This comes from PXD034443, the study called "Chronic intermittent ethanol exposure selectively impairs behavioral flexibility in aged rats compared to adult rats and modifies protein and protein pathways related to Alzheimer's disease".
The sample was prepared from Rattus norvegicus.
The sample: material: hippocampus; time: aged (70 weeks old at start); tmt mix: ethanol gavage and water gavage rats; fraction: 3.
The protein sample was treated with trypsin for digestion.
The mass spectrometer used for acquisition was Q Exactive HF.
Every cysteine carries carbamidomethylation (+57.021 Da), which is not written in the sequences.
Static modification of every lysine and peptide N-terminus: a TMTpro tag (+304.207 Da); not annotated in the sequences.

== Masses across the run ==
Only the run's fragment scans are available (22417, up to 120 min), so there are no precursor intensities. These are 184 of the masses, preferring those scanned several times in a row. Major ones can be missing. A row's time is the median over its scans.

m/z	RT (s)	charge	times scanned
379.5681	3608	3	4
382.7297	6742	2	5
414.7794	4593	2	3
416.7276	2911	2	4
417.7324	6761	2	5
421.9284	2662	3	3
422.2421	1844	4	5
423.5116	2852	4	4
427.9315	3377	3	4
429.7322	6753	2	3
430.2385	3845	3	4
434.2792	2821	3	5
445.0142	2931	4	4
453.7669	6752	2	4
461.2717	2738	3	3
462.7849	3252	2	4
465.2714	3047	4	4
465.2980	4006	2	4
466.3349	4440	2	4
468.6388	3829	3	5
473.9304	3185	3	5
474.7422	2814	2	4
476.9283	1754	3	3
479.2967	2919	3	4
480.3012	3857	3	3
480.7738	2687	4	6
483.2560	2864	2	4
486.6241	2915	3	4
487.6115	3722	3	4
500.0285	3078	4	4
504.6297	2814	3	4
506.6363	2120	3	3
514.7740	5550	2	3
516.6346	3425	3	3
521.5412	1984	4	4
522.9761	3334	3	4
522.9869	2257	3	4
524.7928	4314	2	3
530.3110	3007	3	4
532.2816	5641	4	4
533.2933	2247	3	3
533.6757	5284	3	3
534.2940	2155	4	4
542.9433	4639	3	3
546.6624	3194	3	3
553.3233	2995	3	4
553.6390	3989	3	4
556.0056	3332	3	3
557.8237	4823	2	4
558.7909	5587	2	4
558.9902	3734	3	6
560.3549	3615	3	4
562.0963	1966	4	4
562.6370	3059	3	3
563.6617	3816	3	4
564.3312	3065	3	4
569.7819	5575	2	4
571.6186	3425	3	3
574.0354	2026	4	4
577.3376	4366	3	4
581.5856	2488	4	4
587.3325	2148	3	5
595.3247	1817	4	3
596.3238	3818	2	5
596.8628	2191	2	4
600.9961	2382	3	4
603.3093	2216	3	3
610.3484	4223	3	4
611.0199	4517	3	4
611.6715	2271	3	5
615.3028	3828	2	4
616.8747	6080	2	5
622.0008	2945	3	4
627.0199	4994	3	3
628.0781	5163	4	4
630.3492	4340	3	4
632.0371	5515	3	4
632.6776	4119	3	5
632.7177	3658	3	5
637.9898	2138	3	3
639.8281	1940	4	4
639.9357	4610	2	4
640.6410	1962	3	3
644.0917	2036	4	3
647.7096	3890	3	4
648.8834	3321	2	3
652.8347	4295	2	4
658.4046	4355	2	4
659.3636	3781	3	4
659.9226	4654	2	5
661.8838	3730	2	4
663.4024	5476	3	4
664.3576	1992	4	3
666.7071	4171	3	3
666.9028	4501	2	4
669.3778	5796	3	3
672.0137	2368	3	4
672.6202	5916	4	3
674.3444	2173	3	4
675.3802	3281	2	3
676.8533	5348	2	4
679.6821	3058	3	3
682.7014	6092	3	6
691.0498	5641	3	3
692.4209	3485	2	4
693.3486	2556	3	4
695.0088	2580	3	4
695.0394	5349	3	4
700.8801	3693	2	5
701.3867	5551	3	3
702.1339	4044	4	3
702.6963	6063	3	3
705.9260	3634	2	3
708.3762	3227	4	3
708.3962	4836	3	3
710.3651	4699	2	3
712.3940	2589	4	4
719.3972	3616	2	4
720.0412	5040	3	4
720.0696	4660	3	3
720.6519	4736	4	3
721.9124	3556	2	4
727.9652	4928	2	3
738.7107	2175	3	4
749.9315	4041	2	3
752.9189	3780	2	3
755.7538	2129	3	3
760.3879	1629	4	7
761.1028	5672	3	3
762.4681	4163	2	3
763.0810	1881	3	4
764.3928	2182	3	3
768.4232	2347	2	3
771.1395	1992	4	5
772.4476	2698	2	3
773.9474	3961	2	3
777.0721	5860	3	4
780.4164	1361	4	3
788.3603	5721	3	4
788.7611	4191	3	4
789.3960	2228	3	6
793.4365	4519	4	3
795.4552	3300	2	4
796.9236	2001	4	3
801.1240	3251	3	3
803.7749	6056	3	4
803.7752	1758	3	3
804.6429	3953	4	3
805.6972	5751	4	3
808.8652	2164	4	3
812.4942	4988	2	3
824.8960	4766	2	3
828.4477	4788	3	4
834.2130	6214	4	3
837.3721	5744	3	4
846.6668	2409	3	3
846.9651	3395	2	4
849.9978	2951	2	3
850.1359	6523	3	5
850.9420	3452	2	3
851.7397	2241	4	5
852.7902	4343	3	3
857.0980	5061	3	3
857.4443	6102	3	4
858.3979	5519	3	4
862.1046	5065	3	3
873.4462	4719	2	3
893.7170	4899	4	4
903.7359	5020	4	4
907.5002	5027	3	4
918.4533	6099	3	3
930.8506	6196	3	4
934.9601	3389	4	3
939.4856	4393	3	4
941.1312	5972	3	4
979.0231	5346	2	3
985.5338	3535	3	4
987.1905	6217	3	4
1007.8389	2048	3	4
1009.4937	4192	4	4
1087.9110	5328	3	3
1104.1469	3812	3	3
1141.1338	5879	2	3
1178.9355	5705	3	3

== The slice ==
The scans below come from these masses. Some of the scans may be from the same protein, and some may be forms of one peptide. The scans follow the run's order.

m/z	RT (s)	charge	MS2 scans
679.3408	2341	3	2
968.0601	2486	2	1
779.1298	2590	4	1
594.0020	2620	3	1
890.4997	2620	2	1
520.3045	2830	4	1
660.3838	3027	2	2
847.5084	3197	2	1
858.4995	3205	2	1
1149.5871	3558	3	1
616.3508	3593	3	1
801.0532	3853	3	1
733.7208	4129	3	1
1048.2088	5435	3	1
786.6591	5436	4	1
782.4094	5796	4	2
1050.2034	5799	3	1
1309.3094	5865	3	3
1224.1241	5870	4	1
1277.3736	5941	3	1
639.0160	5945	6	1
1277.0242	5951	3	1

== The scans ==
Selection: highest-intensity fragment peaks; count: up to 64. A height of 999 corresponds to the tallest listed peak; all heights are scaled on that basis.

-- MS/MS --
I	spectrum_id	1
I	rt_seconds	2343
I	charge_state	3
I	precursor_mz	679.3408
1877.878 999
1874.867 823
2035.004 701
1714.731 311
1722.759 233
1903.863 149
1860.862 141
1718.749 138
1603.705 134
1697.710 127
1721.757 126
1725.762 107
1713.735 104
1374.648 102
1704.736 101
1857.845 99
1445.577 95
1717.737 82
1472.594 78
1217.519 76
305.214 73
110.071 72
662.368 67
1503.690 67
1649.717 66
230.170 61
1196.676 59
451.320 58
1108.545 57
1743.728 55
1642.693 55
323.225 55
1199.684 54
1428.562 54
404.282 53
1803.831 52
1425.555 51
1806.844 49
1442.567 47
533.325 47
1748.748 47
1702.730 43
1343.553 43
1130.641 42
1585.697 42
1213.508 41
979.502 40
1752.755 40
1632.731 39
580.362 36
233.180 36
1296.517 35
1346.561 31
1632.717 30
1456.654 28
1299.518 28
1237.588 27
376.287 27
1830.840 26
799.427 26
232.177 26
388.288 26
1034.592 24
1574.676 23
Matched peaks:
y1: 451.320
y2: 580.362
y6: 1108.545
y7: 1237.588
y8: 1374.648
y9: 1503.690
y10: 1632.731
b1: 404.282
b2: 533.325
b3: 662.368
b4: 799.427
b9: 1456.654
b10: 1585.697
a1: 376.287
imm(H): 110.071
intact tag: 305.214
ID: VEEHEETFEEK plus a sodium ion in place of a proton (+21.982 Da), site not determined, 40%
Protein: Neurofilament medium polypeptide (Nefm, P12839), if the peptide is right

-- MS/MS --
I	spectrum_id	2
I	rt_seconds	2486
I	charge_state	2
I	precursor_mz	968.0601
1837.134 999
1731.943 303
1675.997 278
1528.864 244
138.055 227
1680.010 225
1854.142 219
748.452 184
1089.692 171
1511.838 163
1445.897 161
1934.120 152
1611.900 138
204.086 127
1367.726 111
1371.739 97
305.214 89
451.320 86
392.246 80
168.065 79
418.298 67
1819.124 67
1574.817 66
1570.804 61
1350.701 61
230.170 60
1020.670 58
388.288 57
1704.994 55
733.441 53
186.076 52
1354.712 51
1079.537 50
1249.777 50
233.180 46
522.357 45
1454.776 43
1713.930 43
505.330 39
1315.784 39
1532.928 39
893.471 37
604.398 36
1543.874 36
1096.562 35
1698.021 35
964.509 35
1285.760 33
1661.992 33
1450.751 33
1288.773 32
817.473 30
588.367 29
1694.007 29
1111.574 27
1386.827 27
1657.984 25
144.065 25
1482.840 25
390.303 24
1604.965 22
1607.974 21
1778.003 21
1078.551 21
Matched peaks:
y1: 451.320
y2: 522.357
y4: 748.452
y8: 1543.874
b1: 392.246
b3: 588.367
b4: 1020.670
y2-NH3: 505.330
y5-H3PO4: 817.473
y6-H3PO4: 1249.777
y8-H3PO4: 1445.897
b5-H3PO4: 1089.692
b7-H3PO4: 1315.784
b8-H3PO4: 1386.827
intact tag: 305.214
ID: SPVKS(+79.97)PEAK, 99%
Protein: Neurofilament medium polypeptide (Nefm, P12839)

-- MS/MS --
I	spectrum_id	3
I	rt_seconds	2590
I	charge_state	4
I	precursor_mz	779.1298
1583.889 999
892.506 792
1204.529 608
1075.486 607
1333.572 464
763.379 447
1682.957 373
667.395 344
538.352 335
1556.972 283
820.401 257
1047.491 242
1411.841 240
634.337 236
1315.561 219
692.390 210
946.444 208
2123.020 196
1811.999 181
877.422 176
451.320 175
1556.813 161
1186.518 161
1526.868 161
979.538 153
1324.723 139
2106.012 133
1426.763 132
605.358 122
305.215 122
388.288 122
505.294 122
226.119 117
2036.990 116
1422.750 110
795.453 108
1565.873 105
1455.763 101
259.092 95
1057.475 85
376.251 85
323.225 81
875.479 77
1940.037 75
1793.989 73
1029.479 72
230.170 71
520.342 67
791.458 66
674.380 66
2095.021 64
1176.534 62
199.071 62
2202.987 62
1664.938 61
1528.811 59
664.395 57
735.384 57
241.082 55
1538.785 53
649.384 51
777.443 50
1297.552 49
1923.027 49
Matched peaks:
y1: 451.320
y2: 538.352
y3: 667.395
y4: 795.453
y5: 892.506
y6: 979.538
y7: 1411.841
y8: 1526.868
y9: 1583.889
y10: 1682.957
y11: 1811.999
b1: 376.251
b2: 505.294
b3: 634.337
b4: 763.379
b5: 820.401
b6: 877.422
y2-H2O: 520.342
y3-H2O: 649.384
y4-H2O: 777.443
y5-NH3: 875.479
y9-H2O: 1565.873
y10-H2O: 1664.938
y11-H2O: 1793.989
y12-H2O: 1923.027
b7-H3PO4: 946.444
b8-H3PO4: 1075.486
b9-H3PO4: 1204.529
b10-H3PO4: 1333.572
b14-H3PO4: 2036.990
a4: 735.384
PQ internal: 226.119
EE-H2O internal: 241.082
EE internal: 259.092
GDK internal: 605.358
GDKS internal: 692.390
intact tag: 305.215
ID: AEEEGGS(+79.97)EEEVGDKSPQESK, 98%
Protein: Neurofilament medium polypeptide (Nefm, P12839)

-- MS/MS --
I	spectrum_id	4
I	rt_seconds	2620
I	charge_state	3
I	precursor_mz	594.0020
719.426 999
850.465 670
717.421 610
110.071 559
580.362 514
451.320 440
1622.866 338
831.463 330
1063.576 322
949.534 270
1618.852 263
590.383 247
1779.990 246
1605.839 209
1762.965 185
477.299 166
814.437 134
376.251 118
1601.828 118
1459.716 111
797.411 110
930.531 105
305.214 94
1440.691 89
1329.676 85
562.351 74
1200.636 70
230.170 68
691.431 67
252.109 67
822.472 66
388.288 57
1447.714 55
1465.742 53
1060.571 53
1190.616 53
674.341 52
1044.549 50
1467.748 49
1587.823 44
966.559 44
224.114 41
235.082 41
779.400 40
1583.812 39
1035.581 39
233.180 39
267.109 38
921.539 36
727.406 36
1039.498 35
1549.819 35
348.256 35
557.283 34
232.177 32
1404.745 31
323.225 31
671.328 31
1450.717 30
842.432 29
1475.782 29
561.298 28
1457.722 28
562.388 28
Matched peaks:
y1: 451.320
y2: 580.362
y3: 717.421
y4: 831.463
y5: 930.531
y7: 1190.616
y9: 1404.745
b1: 376.251
b2: 477.299
b3: 590.383
b4: 719.426
b5: 850.465
b6: 949.534
b7: 1063.576
b8: 1200.636
b9: 1329.676
y2-H2O: 562.351
y4-NH3: 814.437
y6-NH3: 1044.549
a1: 348.256
a3: 562.388
a4: 691.431
a5: 822.472
a6: 921.539
a7: 1035.581
parent: 1779.990
NH-CO internal: 224.114
NH internal: 252.109
HE internal: 267.109
imm(H): 110.071
intact tag: 305.214
ID: ATLEMVNHEK, 99%
Protein: Neurofilament medium polypeptide (Nefm, P12839)

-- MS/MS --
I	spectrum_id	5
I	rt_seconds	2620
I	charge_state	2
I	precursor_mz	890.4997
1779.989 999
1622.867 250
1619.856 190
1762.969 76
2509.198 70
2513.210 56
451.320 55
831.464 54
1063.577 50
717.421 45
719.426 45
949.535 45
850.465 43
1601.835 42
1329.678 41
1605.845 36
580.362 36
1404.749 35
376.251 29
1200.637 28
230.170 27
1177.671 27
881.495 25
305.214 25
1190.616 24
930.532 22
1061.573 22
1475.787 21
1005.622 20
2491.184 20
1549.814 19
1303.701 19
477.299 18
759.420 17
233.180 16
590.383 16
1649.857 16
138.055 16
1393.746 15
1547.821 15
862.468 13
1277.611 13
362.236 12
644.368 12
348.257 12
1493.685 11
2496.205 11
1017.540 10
The same neutral mass as scan 4, at another charge and at about the same time. Shared peaks include scan 4's b9, y1, y2, y3, y4, y5, y7 and y9.
Matched peaks:
y1: 451.320
y2: 580.362
y3: 717.421
y4: 831.464
y5: 930.532
y6: 1061.573
y7: 1190.616
y8: 1303.701
y9: 1404.749
b1: 376.251
b2: 477.299
b3: 590.383
b4: 719.426
b5: 850.465
b6: 949.535
b7: 1063.577
b8: 1200.637
b9: 1329.678
a1: 348.257
parent-H2O 2+: 881.495
parent: 1779.989
intact tag: 305.214
ID: ATLEMVNHEK, 99%
Protein: Neurofilament medium polypeptide (Nefm, P12839)

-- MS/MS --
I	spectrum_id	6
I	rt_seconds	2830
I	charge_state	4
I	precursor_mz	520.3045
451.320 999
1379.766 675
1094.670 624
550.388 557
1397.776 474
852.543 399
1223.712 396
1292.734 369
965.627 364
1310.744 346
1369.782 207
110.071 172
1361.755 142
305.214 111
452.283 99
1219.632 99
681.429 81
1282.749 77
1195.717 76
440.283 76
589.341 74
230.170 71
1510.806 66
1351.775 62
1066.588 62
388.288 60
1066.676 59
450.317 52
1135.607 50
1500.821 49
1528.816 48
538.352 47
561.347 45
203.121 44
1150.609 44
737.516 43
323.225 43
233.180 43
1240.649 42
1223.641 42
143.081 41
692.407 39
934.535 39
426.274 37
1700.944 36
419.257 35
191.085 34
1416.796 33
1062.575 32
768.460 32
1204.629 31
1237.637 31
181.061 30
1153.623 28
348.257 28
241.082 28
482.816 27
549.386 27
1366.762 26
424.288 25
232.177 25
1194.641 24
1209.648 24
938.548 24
Matched peaks:
y1: 451.320
y2: 550.388
y3: 681.429
y4: 768.460
b1: 737.516
b2: 852.543
b3: 965.627
b4: 1094.670
b5: 1223.712
b6: 1310.744
b7: 1397.776
b8: 1528.816
b6-H2O: 1292.734
b7-H2O: 1379.766
b8-H2O: 1510.806
a4: 1066.676
a5: 1195.717
a6: 1282.749
a7: 1369.782
a8: 1500.821
intact tag: 305.214
ID: KDIEESSMVK, 99%
Protein: Neurofilament medium polypeptide (Nefm, P12839)

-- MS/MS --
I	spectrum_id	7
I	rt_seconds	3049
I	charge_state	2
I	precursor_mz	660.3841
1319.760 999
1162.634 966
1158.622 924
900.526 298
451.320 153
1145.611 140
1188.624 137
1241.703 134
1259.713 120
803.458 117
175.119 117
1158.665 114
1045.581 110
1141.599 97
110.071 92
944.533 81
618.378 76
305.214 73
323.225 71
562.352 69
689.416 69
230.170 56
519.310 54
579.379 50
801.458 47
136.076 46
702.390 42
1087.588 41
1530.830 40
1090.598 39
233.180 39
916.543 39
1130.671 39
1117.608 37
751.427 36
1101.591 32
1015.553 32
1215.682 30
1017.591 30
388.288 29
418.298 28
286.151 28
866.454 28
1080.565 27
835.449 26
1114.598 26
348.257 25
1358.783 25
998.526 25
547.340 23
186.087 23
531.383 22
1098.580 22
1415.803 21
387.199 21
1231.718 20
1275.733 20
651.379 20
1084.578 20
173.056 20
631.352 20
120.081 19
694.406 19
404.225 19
Matched peaks:
y1: 175.119
y3: 404.225
y5: 631.352
y6: 702.390
y7: 801.458
y8: 900.526
b2: 519.310
b3: 618.378
b4: 689.416
b5: 803.458
b6: 916.543
b7: 1017.591
y2-NH3: 286.151
y3-NH3: 387.199
parent-H2O 2+: 651.379
parent: 1319.760
intact tag: 305.214
ID: DVVANLTQR, 99%
Protein: Rho guanine nucleotide exchange factor 11 (Arhgef11, Q9ES67)

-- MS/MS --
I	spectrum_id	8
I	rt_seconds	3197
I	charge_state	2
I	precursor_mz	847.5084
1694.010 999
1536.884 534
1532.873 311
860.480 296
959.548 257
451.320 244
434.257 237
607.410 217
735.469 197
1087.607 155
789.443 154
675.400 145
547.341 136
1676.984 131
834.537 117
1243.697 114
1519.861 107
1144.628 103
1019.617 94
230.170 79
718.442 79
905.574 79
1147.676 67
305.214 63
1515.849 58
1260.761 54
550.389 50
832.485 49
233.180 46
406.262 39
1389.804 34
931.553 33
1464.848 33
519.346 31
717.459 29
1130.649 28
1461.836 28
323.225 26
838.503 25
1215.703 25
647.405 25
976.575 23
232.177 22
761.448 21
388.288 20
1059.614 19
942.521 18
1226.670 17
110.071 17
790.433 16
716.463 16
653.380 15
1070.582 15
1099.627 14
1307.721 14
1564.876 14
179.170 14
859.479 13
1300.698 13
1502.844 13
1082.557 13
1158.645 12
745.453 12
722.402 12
Matched peaks:
y1: 451.320
y2: 550.389
y3: 607.410
y4: 735.469
y5: 834.537
y6: 905.574
y7: 1019.617
y8: 1147.676
y9: 1260.761
b1: 434.257
b2: 547.341
b3: 675.400
b4: 789.443
b5: 860.480
b6: 959.548
b7: 1087.607
b8: 1144.628
b9: 1243.697
y4-H2O: 717.459
y4-NH3: 718.442
y8-NH3: 1130.649
b6-NH3: 942.521
b7-NH3: 1070.582
b9-NH3: 1226.670
a1: 406.262
a2: 519.346
a3: 647.405
a4: 761.448
a5: 832.485
a6: 931.553
a7: 1059.614
a9: 1215.703
parent-H2O 2+: 838.503
parent: 1694.010
intact tag: 305.214
ID: EIQNAVQGVK, 99%
Protein: Clusterin (Clu, P05371)

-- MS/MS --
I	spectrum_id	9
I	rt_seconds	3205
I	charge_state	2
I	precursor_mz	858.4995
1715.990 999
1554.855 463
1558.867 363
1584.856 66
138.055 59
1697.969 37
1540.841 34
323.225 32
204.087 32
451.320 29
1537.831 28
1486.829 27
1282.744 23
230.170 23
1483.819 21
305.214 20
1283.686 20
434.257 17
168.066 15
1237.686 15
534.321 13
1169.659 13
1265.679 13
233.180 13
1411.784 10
Matched peaks: -
ID: unknown

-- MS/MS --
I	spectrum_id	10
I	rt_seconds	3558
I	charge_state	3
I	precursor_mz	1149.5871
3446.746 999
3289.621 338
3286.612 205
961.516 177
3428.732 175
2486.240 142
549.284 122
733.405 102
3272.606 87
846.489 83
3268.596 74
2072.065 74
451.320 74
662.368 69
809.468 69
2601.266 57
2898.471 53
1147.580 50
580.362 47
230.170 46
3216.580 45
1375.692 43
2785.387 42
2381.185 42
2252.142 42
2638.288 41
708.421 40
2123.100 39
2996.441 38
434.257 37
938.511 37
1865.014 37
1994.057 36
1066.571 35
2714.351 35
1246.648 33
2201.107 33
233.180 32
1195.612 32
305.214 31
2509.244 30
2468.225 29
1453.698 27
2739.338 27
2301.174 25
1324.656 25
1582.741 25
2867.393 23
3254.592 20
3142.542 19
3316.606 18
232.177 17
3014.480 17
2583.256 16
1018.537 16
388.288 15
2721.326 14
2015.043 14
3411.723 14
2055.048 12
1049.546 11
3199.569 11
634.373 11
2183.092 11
Matched peaks:
y1: 451.320
y2: 580.362
y3: 708.421
y4: 809.468
y5: 938.511
y6: 1066.571
y7: 1195.612
y8: 1324.656
y9: 1453.698
y10: 1582.741
y11: 2015.043
y12: 2072.065
y13: 2201.107
y16: 2486.240
y17: 2601.266
y18: 2714.351
y19: 2785.387
y20: 2898.471
b1: 434.257
b2: 549.284
b3: 662.368
b4: 733.405
b5: 846.489
b6: 961.516
b7: 1018.537
b8: 1147.580
b9: 1246.648
b10: 1375.692
b12: 1865.014
b13: 1994.057
b14: 2123.100
b15: 2252.142
b16: 2381.185
b17: 2509.244
b18: 2638.288
b19: 2739.338
b20: 2867.393
b21: 2996.441
y6-NH3: 1049.546
y12-NH3: 2055.048
y13-H2O: 2183.092
y16-H2O: 2468.225
y17-H2O: 2583.256
b19-H2O: 2721.326
a3: 634.373
parent: 3446.746
intact tag: 305.214
ID: EDIAIN(+0.98)GEVEGKEEEEQETQEK, 99%
Protein: Neurofilament medium polypeptide (Nefm, P12839)

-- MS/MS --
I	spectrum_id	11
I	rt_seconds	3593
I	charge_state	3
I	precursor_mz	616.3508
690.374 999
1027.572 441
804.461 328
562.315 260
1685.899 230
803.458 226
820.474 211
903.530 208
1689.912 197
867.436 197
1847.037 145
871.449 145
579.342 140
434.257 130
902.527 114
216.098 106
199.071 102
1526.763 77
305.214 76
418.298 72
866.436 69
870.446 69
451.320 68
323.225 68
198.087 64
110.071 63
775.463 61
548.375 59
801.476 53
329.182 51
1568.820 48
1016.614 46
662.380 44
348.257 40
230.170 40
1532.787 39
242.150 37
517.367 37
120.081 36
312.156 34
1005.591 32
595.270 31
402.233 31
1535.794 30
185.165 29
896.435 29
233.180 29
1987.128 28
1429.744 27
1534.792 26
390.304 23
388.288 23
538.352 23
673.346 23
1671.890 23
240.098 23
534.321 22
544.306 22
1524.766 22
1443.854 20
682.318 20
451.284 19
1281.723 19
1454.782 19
Matched peaks:
y1: 451.320
y6: 1027.572
y10: 1429.744
b1: 418.298
b2: 517.367
b5: 820.474
a1: 390.304
parent: 1847.037
intact tag: 305.214
ID: LVTSDPEINTK + a sodium ion in place of a proton (+21.982 Da) (site open), 25%; alternatively LTRSSGRSCSK, 10%
More than one peptide fits the precursor and some of the fragments.
Protein: Nuclear migration protein nudC (Nudc, Q63525), if the peptide is right

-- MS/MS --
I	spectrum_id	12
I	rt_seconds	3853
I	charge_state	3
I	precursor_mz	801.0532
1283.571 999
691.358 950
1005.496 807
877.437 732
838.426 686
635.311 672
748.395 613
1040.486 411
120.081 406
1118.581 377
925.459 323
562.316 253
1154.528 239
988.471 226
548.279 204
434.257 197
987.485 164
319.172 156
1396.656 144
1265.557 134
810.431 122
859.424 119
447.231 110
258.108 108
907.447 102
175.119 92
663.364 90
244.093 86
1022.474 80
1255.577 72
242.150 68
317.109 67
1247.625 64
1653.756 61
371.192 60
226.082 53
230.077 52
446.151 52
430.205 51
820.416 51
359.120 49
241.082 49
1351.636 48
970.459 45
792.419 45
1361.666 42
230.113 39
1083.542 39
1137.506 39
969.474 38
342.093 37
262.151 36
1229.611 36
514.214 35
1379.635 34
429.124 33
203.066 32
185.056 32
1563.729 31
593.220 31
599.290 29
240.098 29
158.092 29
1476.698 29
Matched peaks:
y1: 175.119
y2: 262.151
y3: 319.172
y4: 447.231
y5: 548.279
y6: 635.311
y7: 748.395
y8: 877.437
y9: 1005.496
y10: 1118.581
y11: 1247.625
y12: 1361.666
y13: 1476.698
y14: 1563.729
b1: 434.257
b2: 562.316
b3: 691.358
b4: 838.426
b5: 925.459
b6: 1040.486
b7: 1154.528
b8: 1283.571
b9: 1396.656
b11: 1653.756
y1-NH3: 158.092
y4-NH3: 430.205
y8-H2O: 859.424
y9-H2O: 987.485
y9-NH3: 988.471
y11-H2O: 1229.611
b4-H2O: 820.416
b5-H2O: 907.447
b6-H2O: 1022.474
b7-NH3: 1137.506
b8-H2O: 1265.557
b9-NH3: 1379.635
a3: 663.364
a4: 810.431
a8: 1255.577
SD-H2O internal: 185.056
SD internal: 203.066
NE-H2O internal: 226.082
DN internal: 230.077
TQ internal: 230.113
QE-H2O internal: 240.098
LQ internal: 242.150
NE internal: 244.093
QE internal: 258.108
SDN internal: 317.109
DNE internal: 359.120
ELQ internal: 371.192
SDNE internal: 446.151
imm(F): 120.081
ID: EQEFSDNELQELSTQGSR, 99%
Protein: Clusterin (Clu, P05371)

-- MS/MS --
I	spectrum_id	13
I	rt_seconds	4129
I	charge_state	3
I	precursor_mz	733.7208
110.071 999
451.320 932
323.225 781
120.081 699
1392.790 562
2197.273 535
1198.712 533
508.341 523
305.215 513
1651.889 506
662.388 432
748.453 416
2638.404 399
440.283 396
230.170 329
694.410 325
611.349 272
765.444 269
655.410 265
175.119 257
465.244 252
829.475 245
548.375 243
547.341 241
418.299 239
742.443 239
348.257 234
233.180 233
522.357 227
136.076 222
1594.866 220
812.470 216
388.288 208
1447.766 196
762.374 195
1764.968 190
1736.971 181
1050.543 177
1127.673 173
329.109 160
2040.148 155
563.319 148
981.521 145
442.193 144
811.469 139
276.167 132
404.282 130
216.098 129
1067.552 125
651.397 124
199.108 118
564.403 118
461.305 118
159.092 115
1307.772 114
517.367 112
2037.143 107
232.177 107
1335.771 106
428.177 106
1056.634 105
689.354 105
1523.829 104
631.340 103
Matched peaks:
y1: 451.320
y2: 508.341
y3: 655.410
y4: 742.443
y5: 829.475
b1: 418.299
b2: 547.341
b3: 694.410
b4: 765.444
b6: 981.521
y5-H2O: 811.469
b7-H2O: 1050.543
imm(F): 120.081
intact tag: 305.215
ID: IEFADTSSSQSSFGK, 99%
Protein: FYVE, RhoGEF and PH domain containing 6 (Fgd6, A0A0G2K7L6)

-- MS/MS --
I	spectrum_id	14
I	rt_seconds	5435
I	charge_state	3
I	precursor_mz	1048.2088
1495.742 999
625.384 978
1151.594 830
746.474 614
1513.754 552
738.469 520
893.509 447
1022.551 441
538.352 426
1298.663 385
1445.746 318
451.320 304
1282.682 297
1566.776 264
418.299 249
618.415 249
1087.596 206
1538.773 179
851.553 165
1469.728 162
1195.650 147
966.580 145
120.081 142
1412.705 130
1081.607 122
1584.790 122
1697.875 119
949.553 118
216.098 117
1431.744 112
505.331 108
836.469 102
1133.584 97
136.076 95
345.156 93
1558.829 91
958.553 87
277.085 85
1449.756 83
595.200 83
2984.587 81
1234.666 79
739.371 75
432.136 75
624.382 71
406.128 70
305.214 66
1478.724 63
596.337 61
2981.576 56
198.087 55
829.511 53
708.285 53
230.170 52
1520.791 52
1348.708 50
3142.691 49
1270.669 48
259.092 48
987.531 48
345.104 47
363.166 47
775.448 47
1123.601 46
Matched peaks:
y1: 451.320
y2: 538.352
y3: 625.384
y4: 738.469
y5: 851.553
y6: 966.580
y7: 1081.607
y8: 1195.650
y9: 1282.682
y10: 1445.746
y11: 1558.829
b1: 418.299
b2: 505.331
b3: 618.415
b4: 746.474
b5: 893.509
b6: 1022.551
b7: 1151.594
b8: 1298.663
b9: 1412.705
b10: 1513.754
b11: 1584.790
b12: 1697.875
y6-NH3: 949.553
b5-CH4SO: 829.511
b6-CH4SO: 958.553
b7-CH4SO: 1087.596
b7-H2O: 1133.584
b8-CH4SO: 1234.666
b9-CH4SO: 1348.708
b10-CH4SO: 1449.756
b10-H2O: 1495.742
b11-CH4SO: 1520.791
b11-H2O: 1566.776
a7: 1123.601
a8: 1270.669
NT-H2O internal: 198.087
NT internal: 216.098
EE internal: 259.092
M(+15.99)E internal: 277.085
NDD internal: 345.104
FNT-H2O internal: 345.156
FNT internal: 363.166
M(+15.99)EE internal: 406.128
SNDD internal: 432.136
imm(F): 120.081
imm(Y): 136.076
intact tag: 305.214
ID: ISLQM(+15.99)EEFNTAIYSNDDLLSSK, 99%
Protein: Reticulon-4 (Rtn4, Q9JK11)

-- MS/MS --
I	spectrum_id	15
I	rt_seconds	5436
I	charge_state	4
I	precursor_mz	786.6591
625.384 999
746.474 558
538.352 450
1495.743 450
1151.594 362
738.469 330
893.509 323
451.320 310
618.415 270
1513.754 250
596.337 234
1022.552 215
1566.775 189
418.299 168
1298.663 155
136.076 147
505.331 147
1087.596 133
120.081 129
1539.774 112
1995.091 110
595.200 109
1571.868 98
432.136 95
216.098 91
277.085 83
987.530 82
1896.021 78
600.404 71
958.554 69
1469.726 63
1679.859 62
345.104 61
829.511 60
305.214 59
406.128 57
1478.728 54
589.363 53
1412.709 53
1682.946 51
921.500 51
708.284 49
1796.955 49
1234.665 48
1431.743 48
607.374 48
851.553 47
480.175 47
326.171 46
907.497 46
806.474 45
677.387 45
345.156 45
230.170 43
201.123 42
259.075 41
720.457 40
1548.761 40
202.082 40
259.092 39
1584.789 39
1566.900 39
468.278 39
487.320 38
Matched peaks:
y1: 451.320
y2: 538.352
y3: 625.384
y4: 738.469
y5: 851.553
b1: 418.299
b2: 505.331
b3: 618.415
b4: 746.474
b5: 893.509
b6: 1022.552
b7: 1151.594
b8: 1298.663
b9: 1412.709
b10: 1513.754
b11: 1584.789
y3-H2O: 607.374
y4-H2O: 720.457
b2-H2O: 487.320
b3-H2O: 600.404
b5-CH4SO: 829.511
b6-CH4SO: 958.554
b7-CH4SO: 1087.596
b8-CH4SO: 1234.665
b10-H2O: 1495.743
b11-H2O: 1566.775
b12-H2O: 1679.859
SL internal: 201.123
SN internal: 202.082
NT internal: 216.098
M(+15.99)E-H2O internal: 259.075
EE internal: 259.092
M(+15.99)E internal: 277.085
NDD internal: 345.104
M(+15.99)EE internal: 406.128
SNDD internal: 432.136
YSND internal: 480.175
imm(F): 120.081
imm(Y): 136.076
intact tag: 305.214
ID: ISLQM(+15.99)EEFNTAIYSNDDLLSSK picked at isotope +1, 99%
Protein: Reticulon-4 (Rtn4, Q9JK11)

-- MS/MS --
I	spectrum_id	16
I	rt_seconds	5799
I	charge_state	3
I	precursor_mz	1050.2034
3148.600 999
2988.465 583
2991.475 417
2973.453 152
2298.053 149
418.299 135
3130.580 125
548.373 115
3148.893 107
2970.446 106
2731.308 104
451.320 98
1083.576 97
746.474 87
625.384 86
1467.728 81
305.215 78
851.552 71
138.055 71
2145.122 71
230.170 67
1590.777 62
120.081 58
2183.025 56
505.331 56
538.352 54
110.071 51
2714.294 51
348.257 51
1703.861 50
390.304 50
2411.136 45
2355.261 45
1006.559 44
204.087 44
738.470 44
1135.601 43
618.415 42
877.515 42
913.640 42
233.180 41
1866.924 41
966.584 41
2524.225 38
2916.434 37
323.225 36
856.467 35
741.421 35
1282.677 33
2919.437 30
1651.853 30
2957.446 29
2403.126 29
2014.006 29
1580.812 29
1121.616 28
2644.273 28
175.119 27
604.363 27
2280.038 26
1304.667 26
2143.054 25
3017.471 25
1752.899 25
Relative to scan 14, this peptide measures about 5.98 Da heavier. The peaks in common include that scan's b3, b4, y1, y2, y3, y4, y5 and y6.
Matched peaks:
y1: 451.320
y2: 538.352
y3: 625.384
y4: 738.470
y5: 851.552
y6: 966.584
y9: 1304.667
y10: 1467.728
y11: 1580.812
y12: 1651.853
y13: 1752.899
y14: 1866.924
y15: 2014.006
y16: 2143.054
y18: 2403.126
y20: 2644.273
y21: 2731.308
b1: 418.299
b2: 505.331
b3: 618.415
b4: 746.474
b5: 877.515
b6: 1006.559
b7: 1135.601
b8: 1282.677
b16: 2183.025
b17: 2298.053
b18: 2411.136
b19: 2524.225
y21-NH3: 2714.294
b17-H2O: 2280.038
a1: 390.304
parent: 3148.600
imm(F): 120.081
intact tag: 305.215
ID: ISLQMEEFNTAIYSNDDLLSSK + a sodium ion in place of a proton (+21.982 Da) (site open), 90%
Protein: Reticulon-4 (Rtn4, Q9JK11)

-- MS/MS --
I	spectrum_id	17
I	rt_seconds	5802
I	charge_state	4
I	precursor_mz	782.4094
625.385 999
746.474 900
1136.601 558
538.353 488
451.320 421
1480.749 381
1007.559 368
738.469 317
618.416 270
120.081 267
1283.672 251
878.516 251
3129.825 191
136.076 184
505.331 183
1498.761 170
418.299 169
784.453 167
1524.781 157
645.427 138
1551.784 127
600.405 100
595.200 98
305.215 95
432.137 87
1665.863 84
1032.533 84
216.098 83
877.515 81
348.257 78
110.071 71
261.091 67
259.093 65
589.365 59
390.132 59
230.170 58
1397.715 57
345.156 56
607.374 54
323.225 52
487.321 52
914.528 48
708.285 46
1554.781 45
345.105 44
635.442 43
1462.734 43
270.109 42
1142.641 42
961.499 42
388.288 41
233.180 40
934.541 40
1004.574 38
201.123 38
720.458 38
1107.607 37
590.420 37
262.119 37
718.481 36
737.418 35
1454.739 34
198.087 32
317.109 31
Compared with scan 14, this peptide measures about 16.00 Da lighter. Recurring here: that scan's b1, b2, b3, b4, y1, y2, y3 and y4. Moved by the same mass: scan 14's b5 to 877.515.
Matched peaks:
y1: 451.320
y2: 538.353
y3: 625.385
y4: 738.469
b1: 418.299
b2: 505.331
b3: 618.416
b4: 746.474
b5: 877.515
y3-H2O: 607.374
y4-H2O: 720.458
b2-H2O: 487.321
b3-H2O: 600.405
b11-NH3: 1551.784
a3: 590.420
a4: 718.481
NT-H2O internal: 198.087
SL internal: 201.123
NT internal: 216.098
EE internal: 259.093
ME internal: 261.091
FN internal: 262.119
SND internal: 317.109
NDD internal: 345.105
MEE internal: 390.132
SNDD internal: 432.137
imm(F): 120.081
imm(Y): 136.076
intact tag: 305.215
ID: ISLQMEEFNTAIYSNDDLLSSK, 90%
Protein: Reticulon-4 (Rtn4, Q9JK11)

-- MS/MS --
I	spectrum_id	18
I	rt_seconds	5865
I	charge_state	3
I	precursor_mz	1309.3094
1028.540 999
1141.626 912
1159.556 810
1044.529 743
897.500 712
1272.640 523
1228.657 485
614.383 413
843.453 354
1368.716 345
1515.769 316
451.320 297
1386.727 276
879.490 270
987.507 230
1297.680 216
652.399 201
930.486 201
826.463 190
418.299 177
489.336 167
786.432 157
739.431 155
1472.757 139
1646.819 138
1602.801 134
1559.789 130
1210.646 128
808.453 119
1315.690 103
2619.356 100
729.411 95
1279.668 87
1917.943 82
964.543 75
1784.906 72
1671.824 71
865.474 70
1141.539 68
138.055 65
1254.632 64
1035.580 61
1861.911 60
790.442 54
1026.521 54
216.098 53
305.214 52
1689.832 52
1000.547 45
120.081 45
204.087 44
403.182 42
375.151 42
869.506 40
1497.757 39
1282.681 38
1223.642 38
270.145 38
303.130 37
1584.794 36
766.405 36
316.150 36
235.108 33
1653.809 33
Matched peaks:
y1: 451.320
y2: 614.383
y3: 729.411
y4: 786.432
y5: 843.453
y6: 930.486
y7: 987.507
y8: 1044.529
y9: 1159.556
y10: 1272.640
y12: 1472.757
y13: 1559.789
y14: 1646.819
y16: 1861.911
b1: 418.299
b2: 489.336
b3: 652.399
b4: 739.431
b5: 826.463
b6: 897.500
b7: 1028.540
b8: 1141.626
b9: 1228.657
b10: 1315.690
b11: 1386.727
b12: 1515.769
b13: 1602.801
b14: 1689.832
b16: 1917.943
y8-H2O: 1026.521
y9-H2O: 1141.539
y10-H2O: 1254.632
b5-H2O: 808.453
b6-H2O: 879.490
b9-H2O: 1210.646
b10-H2O: 1297.680
b11-H2O: 1368.716
b12-H2O: 1497.757
b13-H2O: 1584.794
b14-H2O: 1671.824
b15-H2O: 1784.906
a6: 869.506
a7: 1000.547
SQ internal: 216.098
AY internal: 235.108
SQS internal: 303.130
SLD internal: 316.150
SSAE internal: 375.151
SSLD internal: 403.182
imm(F): 120.081
intact tag: 305.214
ID: LAYSSAMLSSAESSLDFSQSSSLLN(+0.98)GGSGGDYK, 99%
Protein: Neurofilament medium polypeptide (Nefm, P12839)

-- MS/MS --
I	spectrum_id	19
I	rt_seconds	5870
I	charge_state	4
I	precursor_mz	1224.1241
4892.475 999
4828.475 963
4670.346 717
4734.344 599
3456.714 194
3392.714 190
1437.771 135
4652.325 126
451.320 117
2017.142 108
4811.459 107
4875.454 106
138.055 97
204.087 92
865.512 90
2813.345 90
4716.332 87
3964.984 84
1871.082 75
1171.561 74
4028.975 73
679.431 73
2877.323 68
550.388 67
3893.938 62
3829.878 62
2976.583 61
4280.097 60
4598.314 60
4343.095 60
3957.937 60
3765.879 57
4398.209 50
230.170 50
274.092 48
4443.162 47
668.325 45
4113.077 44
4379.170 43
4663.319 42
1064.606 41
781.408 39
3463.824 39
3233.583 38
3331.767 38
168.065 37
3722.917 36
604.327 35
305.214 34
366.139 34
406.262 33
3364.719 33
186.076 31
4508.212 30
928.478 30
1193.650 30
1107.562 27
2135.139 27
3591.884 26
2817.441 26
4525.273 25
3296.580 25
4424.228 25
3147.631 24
Matched peaks:
y1: 451.320
y2: 550.388
y3: 679.431
y4: 865.512
y6: 1064.606
y7: 1193.650
y9: 1437.771
y11: 2017.142
y19: 2976.583
y24: 3463.824
y25: 3591.884
y26: 3722.917
y29: 4113.077
b1: 406.262
b3: 668.325
b4: 781.408
b5: 928.478
b7: 1171.561
b22: 2877.323
b24: 3456.714
b27: 3829.878
b28: 3957.937
b29: 4028.975
b32: 4443.162
y32-CH4SO: 4424.228
b3-CH4SO: 604.327
b7-CH4SO: 1107.562
b22-CH4SO: 2813.345
b24-CH4SO: 3392.714
b27-CH4SO: 3765.879
b28-CH4SO: 3893.938
b29-CH4SO: 3964.984
b31-CH4SO: 4280.097
b32-CH4SO: 4379.170
intact tag: 305.214
ID: TM(+15.99)DIFNEMQMSVVAPVREEYADFKPFEQAWEVK, 99%
Protein: Reticulon-4 (Rtn4, Q9JK11)

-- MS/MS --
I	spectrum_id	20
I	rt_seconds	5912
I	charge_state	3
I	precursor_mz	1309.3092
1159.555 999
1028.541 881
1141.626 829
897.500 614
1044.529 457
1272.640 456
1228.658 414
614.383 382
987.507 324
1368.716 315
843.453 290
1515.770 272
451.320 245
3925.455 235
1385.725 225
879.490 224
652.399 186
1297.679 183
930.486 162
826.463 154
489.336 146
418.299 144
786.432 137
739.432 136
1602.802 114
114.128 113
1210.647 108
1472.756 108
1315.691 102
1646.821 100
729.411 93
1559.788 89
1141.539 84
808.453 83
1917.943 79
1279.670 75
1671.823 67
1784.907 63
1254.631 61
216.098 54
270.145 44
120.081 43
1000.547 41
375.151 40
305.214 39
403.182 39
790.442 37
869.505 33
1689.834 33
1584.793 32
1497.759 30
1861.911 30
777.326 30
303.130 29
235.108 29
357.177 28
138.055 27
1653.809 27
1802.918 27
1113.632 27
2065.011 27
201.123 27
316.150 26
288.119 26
Same precursor as scan 18. Shared peaks include that scan's y7, y8, y9, y10, y12, y13, y14 and y16.
Matched peaks:
y1: 451.320
y2: 614.383
y3: 729.411
y4: 786.432
y5: 843.453
y6: 930.486
y7: 987.507
y8: 1044.529
y9: 1159.555
y10: 1272.640
y11: 1385.725
y12: 1472.756
y13: 1559.788
y14: 1646.821
y16: 1861.911
b1: 418.299
b2: 489.336
b3: 652.399
b4: 739.432
b5: 826.463
b6: 897.500
b7: 1028.541
b8: 1141.626
b9: 1228.658
b10: 1315.691
b12: 1515.770
b13: 1602.802
b14: 1689.834
b15: 1802.918
b16: 1917.943
b17: 2065.011
y9-H2O: 1141.539
y10-H2O: 1254.631
b5-H2O: 808.453
b6-H2O: 879.490
b9-H2O: 1210.647
b10-H2O: 1297.679
b11-H2O: 1368.716
b12-H2O: 1497.759
b13-H2O: 1584.793
b14-H2O: 1671.823
b15-H2O: 1784.907
a6: 869.505
a7: 1000.547
a8: 1113.632
LS internal: 201.123
SQ internal: 216.098
AY internal: 235.108
SAE internal: 288.119
SQS internal: 303.130
SLD internal: 316.150
SSAE internal: 375.151
SSLD internal: 403.182
imm(F): 120.081
intact tag: 305.214
ID: LAYSSAMLSSAESSLDFSQSSSLLN(+0.98)GGSGGDYK, 99%
Protein: Neurofilament medium polypeptide (Nefm, P12839)

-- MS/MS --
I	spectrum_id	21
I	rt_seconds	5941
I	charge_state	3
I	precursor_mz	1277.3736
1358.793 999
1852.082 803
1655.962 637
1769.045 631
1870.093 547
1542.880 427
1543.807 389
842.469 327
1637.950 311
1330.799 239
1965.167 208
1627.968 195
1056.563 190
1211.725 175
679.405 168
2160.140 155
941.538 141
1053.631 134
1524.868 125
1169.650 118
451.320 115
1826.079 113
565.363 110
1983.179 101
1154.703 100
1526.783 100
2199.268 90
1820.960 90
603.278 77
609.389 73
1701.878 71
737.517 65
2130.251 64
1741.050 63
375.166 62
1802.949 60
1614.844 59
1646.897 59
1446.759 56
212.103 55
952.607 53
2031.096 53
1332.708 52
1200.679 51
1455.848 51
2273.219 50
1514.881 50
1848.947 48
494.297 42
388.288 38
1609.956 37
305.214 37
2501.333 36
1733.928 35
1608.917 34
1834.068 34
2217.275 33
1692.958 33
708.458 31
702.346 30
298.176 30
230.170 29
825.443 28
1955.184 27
Matched peaks:
y1: 451.320
y3: 609.389
y4: 708.458
y7: 1053.631
intact tag: 305.214
ID: IKESETFSDSSPIEIIDEFPTFVSAK picked at isotope +1, 60%
Protein: Reticulon-4 (Rtn4, Q9JK11), if the peptide is right

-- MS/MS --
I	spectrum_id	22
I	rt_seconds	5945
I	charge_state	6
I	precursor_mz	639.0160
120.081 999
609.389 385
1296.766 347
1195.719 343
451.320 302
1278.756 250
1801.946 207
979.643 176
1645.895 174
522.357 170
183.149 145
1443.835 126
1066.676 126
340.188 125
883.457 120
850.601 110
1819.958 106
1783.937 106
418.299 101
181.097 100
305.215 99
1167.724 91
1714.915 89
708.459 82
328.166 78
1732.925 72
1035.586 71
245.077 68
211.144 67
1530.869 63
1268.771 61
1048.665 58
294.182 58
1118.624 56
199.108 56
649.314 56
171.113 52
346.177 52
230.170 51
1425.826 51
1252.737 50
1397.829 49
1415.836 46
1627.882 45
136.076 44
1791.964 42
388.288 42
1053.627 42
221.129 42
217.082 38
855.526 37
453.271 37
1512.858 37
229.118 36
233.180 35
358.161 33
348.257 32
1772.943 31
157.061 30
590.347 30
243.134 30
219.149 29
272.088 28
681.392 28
Matched peaks:
y1: 451.320
y2: 522.357
y3: 609.389
y4: 708.459
y5: 855.526
y7: 1053.627
b1: 418.299
b2: 850.601
b3: 979.643
b4: 1066.676
b5: 1195.719
b6: 1296.766
b7: 1443.835
b8: 1530.869
b9: 1645.895
b10: 1732.925
b11: 1819.958
b4-H2O: 1048.665
b6-H2O: 1278.756
b7-H2O: 1425.826
b8-H2O: 1512.858
b9-H2O: 1627.882
b10-H2O: 1714.915
b11-H2O: 1801.946
a5: 1167.724
a6: 1268.771
a7: 1415.836
a11: 1791.964
PT-CO internal: 171.113
PT-H2O internal: 181.097
PI-CO internal: 183.149
PT internal: 199.108
PI internal: 211.144
ES internal: 217.082
ID internal: 229.118
IE internal: 243.134
DE internal: 245.077
FPT-H2O internal: 328.166
PIE internal: 340.188
FPT internal: 346.177
IDE internal: 358.161
PIEI internal: 453.271
imm(F): 120.081
intact tag: 305.215
ID: IKESETFSDSSPIEIIDEFPTFVSAK, 99%
Protein: Reticulon-4 (Rtn4, Q9JK11)

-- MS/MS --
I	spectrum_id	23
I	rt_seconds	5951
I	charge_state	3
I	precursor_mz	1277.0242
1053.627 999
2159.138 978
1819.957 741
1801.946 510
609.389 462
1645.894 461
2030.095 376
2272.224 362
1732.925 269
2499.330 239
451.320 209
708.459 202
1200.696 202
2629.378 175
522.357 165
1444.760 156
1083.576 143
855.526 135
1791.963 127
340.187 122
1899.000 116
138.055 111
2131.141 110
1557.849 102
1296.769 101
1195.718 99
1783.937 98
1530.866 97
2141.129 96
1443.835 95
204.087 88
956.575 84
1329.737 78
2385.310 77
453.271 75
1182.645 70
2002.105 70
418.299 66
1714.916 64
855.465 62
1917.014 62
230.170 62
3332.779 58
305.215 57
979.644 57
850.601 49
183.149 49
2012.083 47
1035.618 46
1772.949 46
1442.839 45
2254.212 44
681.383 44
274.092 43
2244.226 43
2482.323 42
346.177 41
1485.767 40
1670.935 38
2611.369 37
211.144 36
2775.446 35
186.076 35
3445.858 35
Same neutral mass as scan 22, in a different charge state and at about the same time. The peaks in common include that scan's b10, b11, y1, y2, y3, y4, y5 and y7.
Matched peaks:
y1: 451.320
y2: 522.357
y3: 609.389
y4: 708.459
y5: 855.526
y6: 956.575
y7: 1053.627
y8: 1200.696
y9: 1329.737
y10: 1444.760
y11: 1557.849
y12: 1670.935
b1: 418.299
b2: 850.601
b3: 979.644
b5: 1195.718
b6: 1296.769
b7: 1443.835
b8: 1530.866
b9: 1645.894
b10: 1732.925
b11: 1819.957
b12: 1917.014
b13: 2030.095
b14: 2159.138
b15: 2272.224
b16: 2385.310
b18: 2629.378
y7-H2O: 1035.618
b10-H2O: 1714.916
b11-H2O: 1801.946
b12-H2O: 1899.000
b13-H2O: 2012.083
b14-H2O: 2141.129
b15-H2O: 2254.212
b17-H2O: 2482.323
b18-H2O: 2611.369
a11: 1791.963
a13: 2002.105
a14: 2131.141
a15: 2244.226
PI-CO internal: 183.149
PI internal: 211.144
PIE internal: 340.187
FPT internal: 346.177
PIEI internal: 453.271
PIEIID internal: 681.383
intact tag: 305.215
ID: IKESETFSDSSPIEIIDEFPTFVSAK, 99%
Protein: Reticulon-4 (Rtn4, Q9JK11)

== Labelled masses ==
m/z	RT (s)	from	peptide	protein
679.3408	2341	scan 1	VEEHEETFEEK and a sodium ion in place of a proton (+21.982 Da), position not fixed by the fragments (only a guess)	Nefm, if the peptide is right
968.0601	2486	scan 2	SPVKS(+79.97)PEAK	Nefm
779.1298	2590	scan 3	AEEEGGS(+79.97)EEEVGDKSPQESK	Nefm
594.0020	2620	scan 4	ATLEMVNHEK	Nefm
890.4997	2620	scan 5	ATLEMVNHEK	Nefm
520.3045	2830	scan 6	KDIEESSMVK	Nefm
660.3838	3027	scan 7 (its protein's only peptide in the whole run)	DVVANLTQR	Arhgef11 (rests on one peptide)
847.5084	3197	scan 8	EIQNAVQGVK	Clu
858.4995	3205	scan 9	unknown	-
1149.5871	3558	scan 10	EDIAIN(+0.98)GEVEGKEEEEQETQEK	Nefm
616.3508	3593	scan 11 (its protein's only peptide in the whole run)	LVTSDPEINTK and a sodium ion in place of a proton (+21.982 Da), position not fixed by the fragments (only a guess)	Nudc, if the peptide is right (rests on one peptide)
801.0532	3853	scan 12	EQEFSDNELQELSTQGSR	Clu
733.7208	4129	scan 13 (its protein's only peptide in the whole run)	IEFADTSSSQSSFGK	Fgd6 (rests on one peptide)
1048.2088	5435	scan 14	ISLQM(+15.99)EEFNTAIYSNDDLLSSK	Rtn4
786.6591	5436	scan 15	ISLQM(+15.99)EEFNTAIYSNDDLLSSK picked at isotope +1	Rtn4
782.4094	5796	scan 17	ISLQMEEFNTAIYSNDDLLSSK	Rtn4
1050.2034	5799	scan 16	ISLQMEEFNTAIYSNDDLLSSK with a sodium ion in place of a proton (+21.982 Da); the site is not settled	Rtn4
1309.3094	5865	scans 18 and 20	LAYSSAMLSSAESSLDFSQSSSLLN(+0.98)GGSGGDYK	Nefm
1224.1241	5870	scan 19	TM(+15.99)DIFNEMQMSVVAPVREEYADFKPFEQAWEVK	Rtn4
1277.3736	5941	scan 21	IKESETFSDSSPIEIIDEFPTFVSAK picked at isotope +1 (uncertain)	Rtn4, if the peptide is right
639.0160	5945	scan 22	IKESETFSDSSPIEIIDEFPTFVSAK	Rtn4
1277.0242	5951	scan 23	IKESETFSDSSPIEIIDEFPTFVSAK	Rtn4

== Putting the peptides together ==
- Scans 2, 3, 4, 5, 6, 10, 18 and 20: 6 peptides of Neurofilament medium polypeptide (Nefm, P12839). These scans cover residues 62-94, 158-167, 207-216, 503-511, 707-726 and 728-749 of its 846 residues. Scan 1 may belong here too.
- Scans 8 and 12: 2 peptides of Clusterin (Clu, P05371). These scans cover residues 22-39 and 44-53 of its 447 residues.
- Scans 14, 15, 16, 17, 19, 22 and 23: 3 peptides of Reticulon-4 (Rtn4, Q9JK11). These scans cover residues 347-379, 802-823 and 827-852 of its 1163 residues. Scan 21 may belong here too.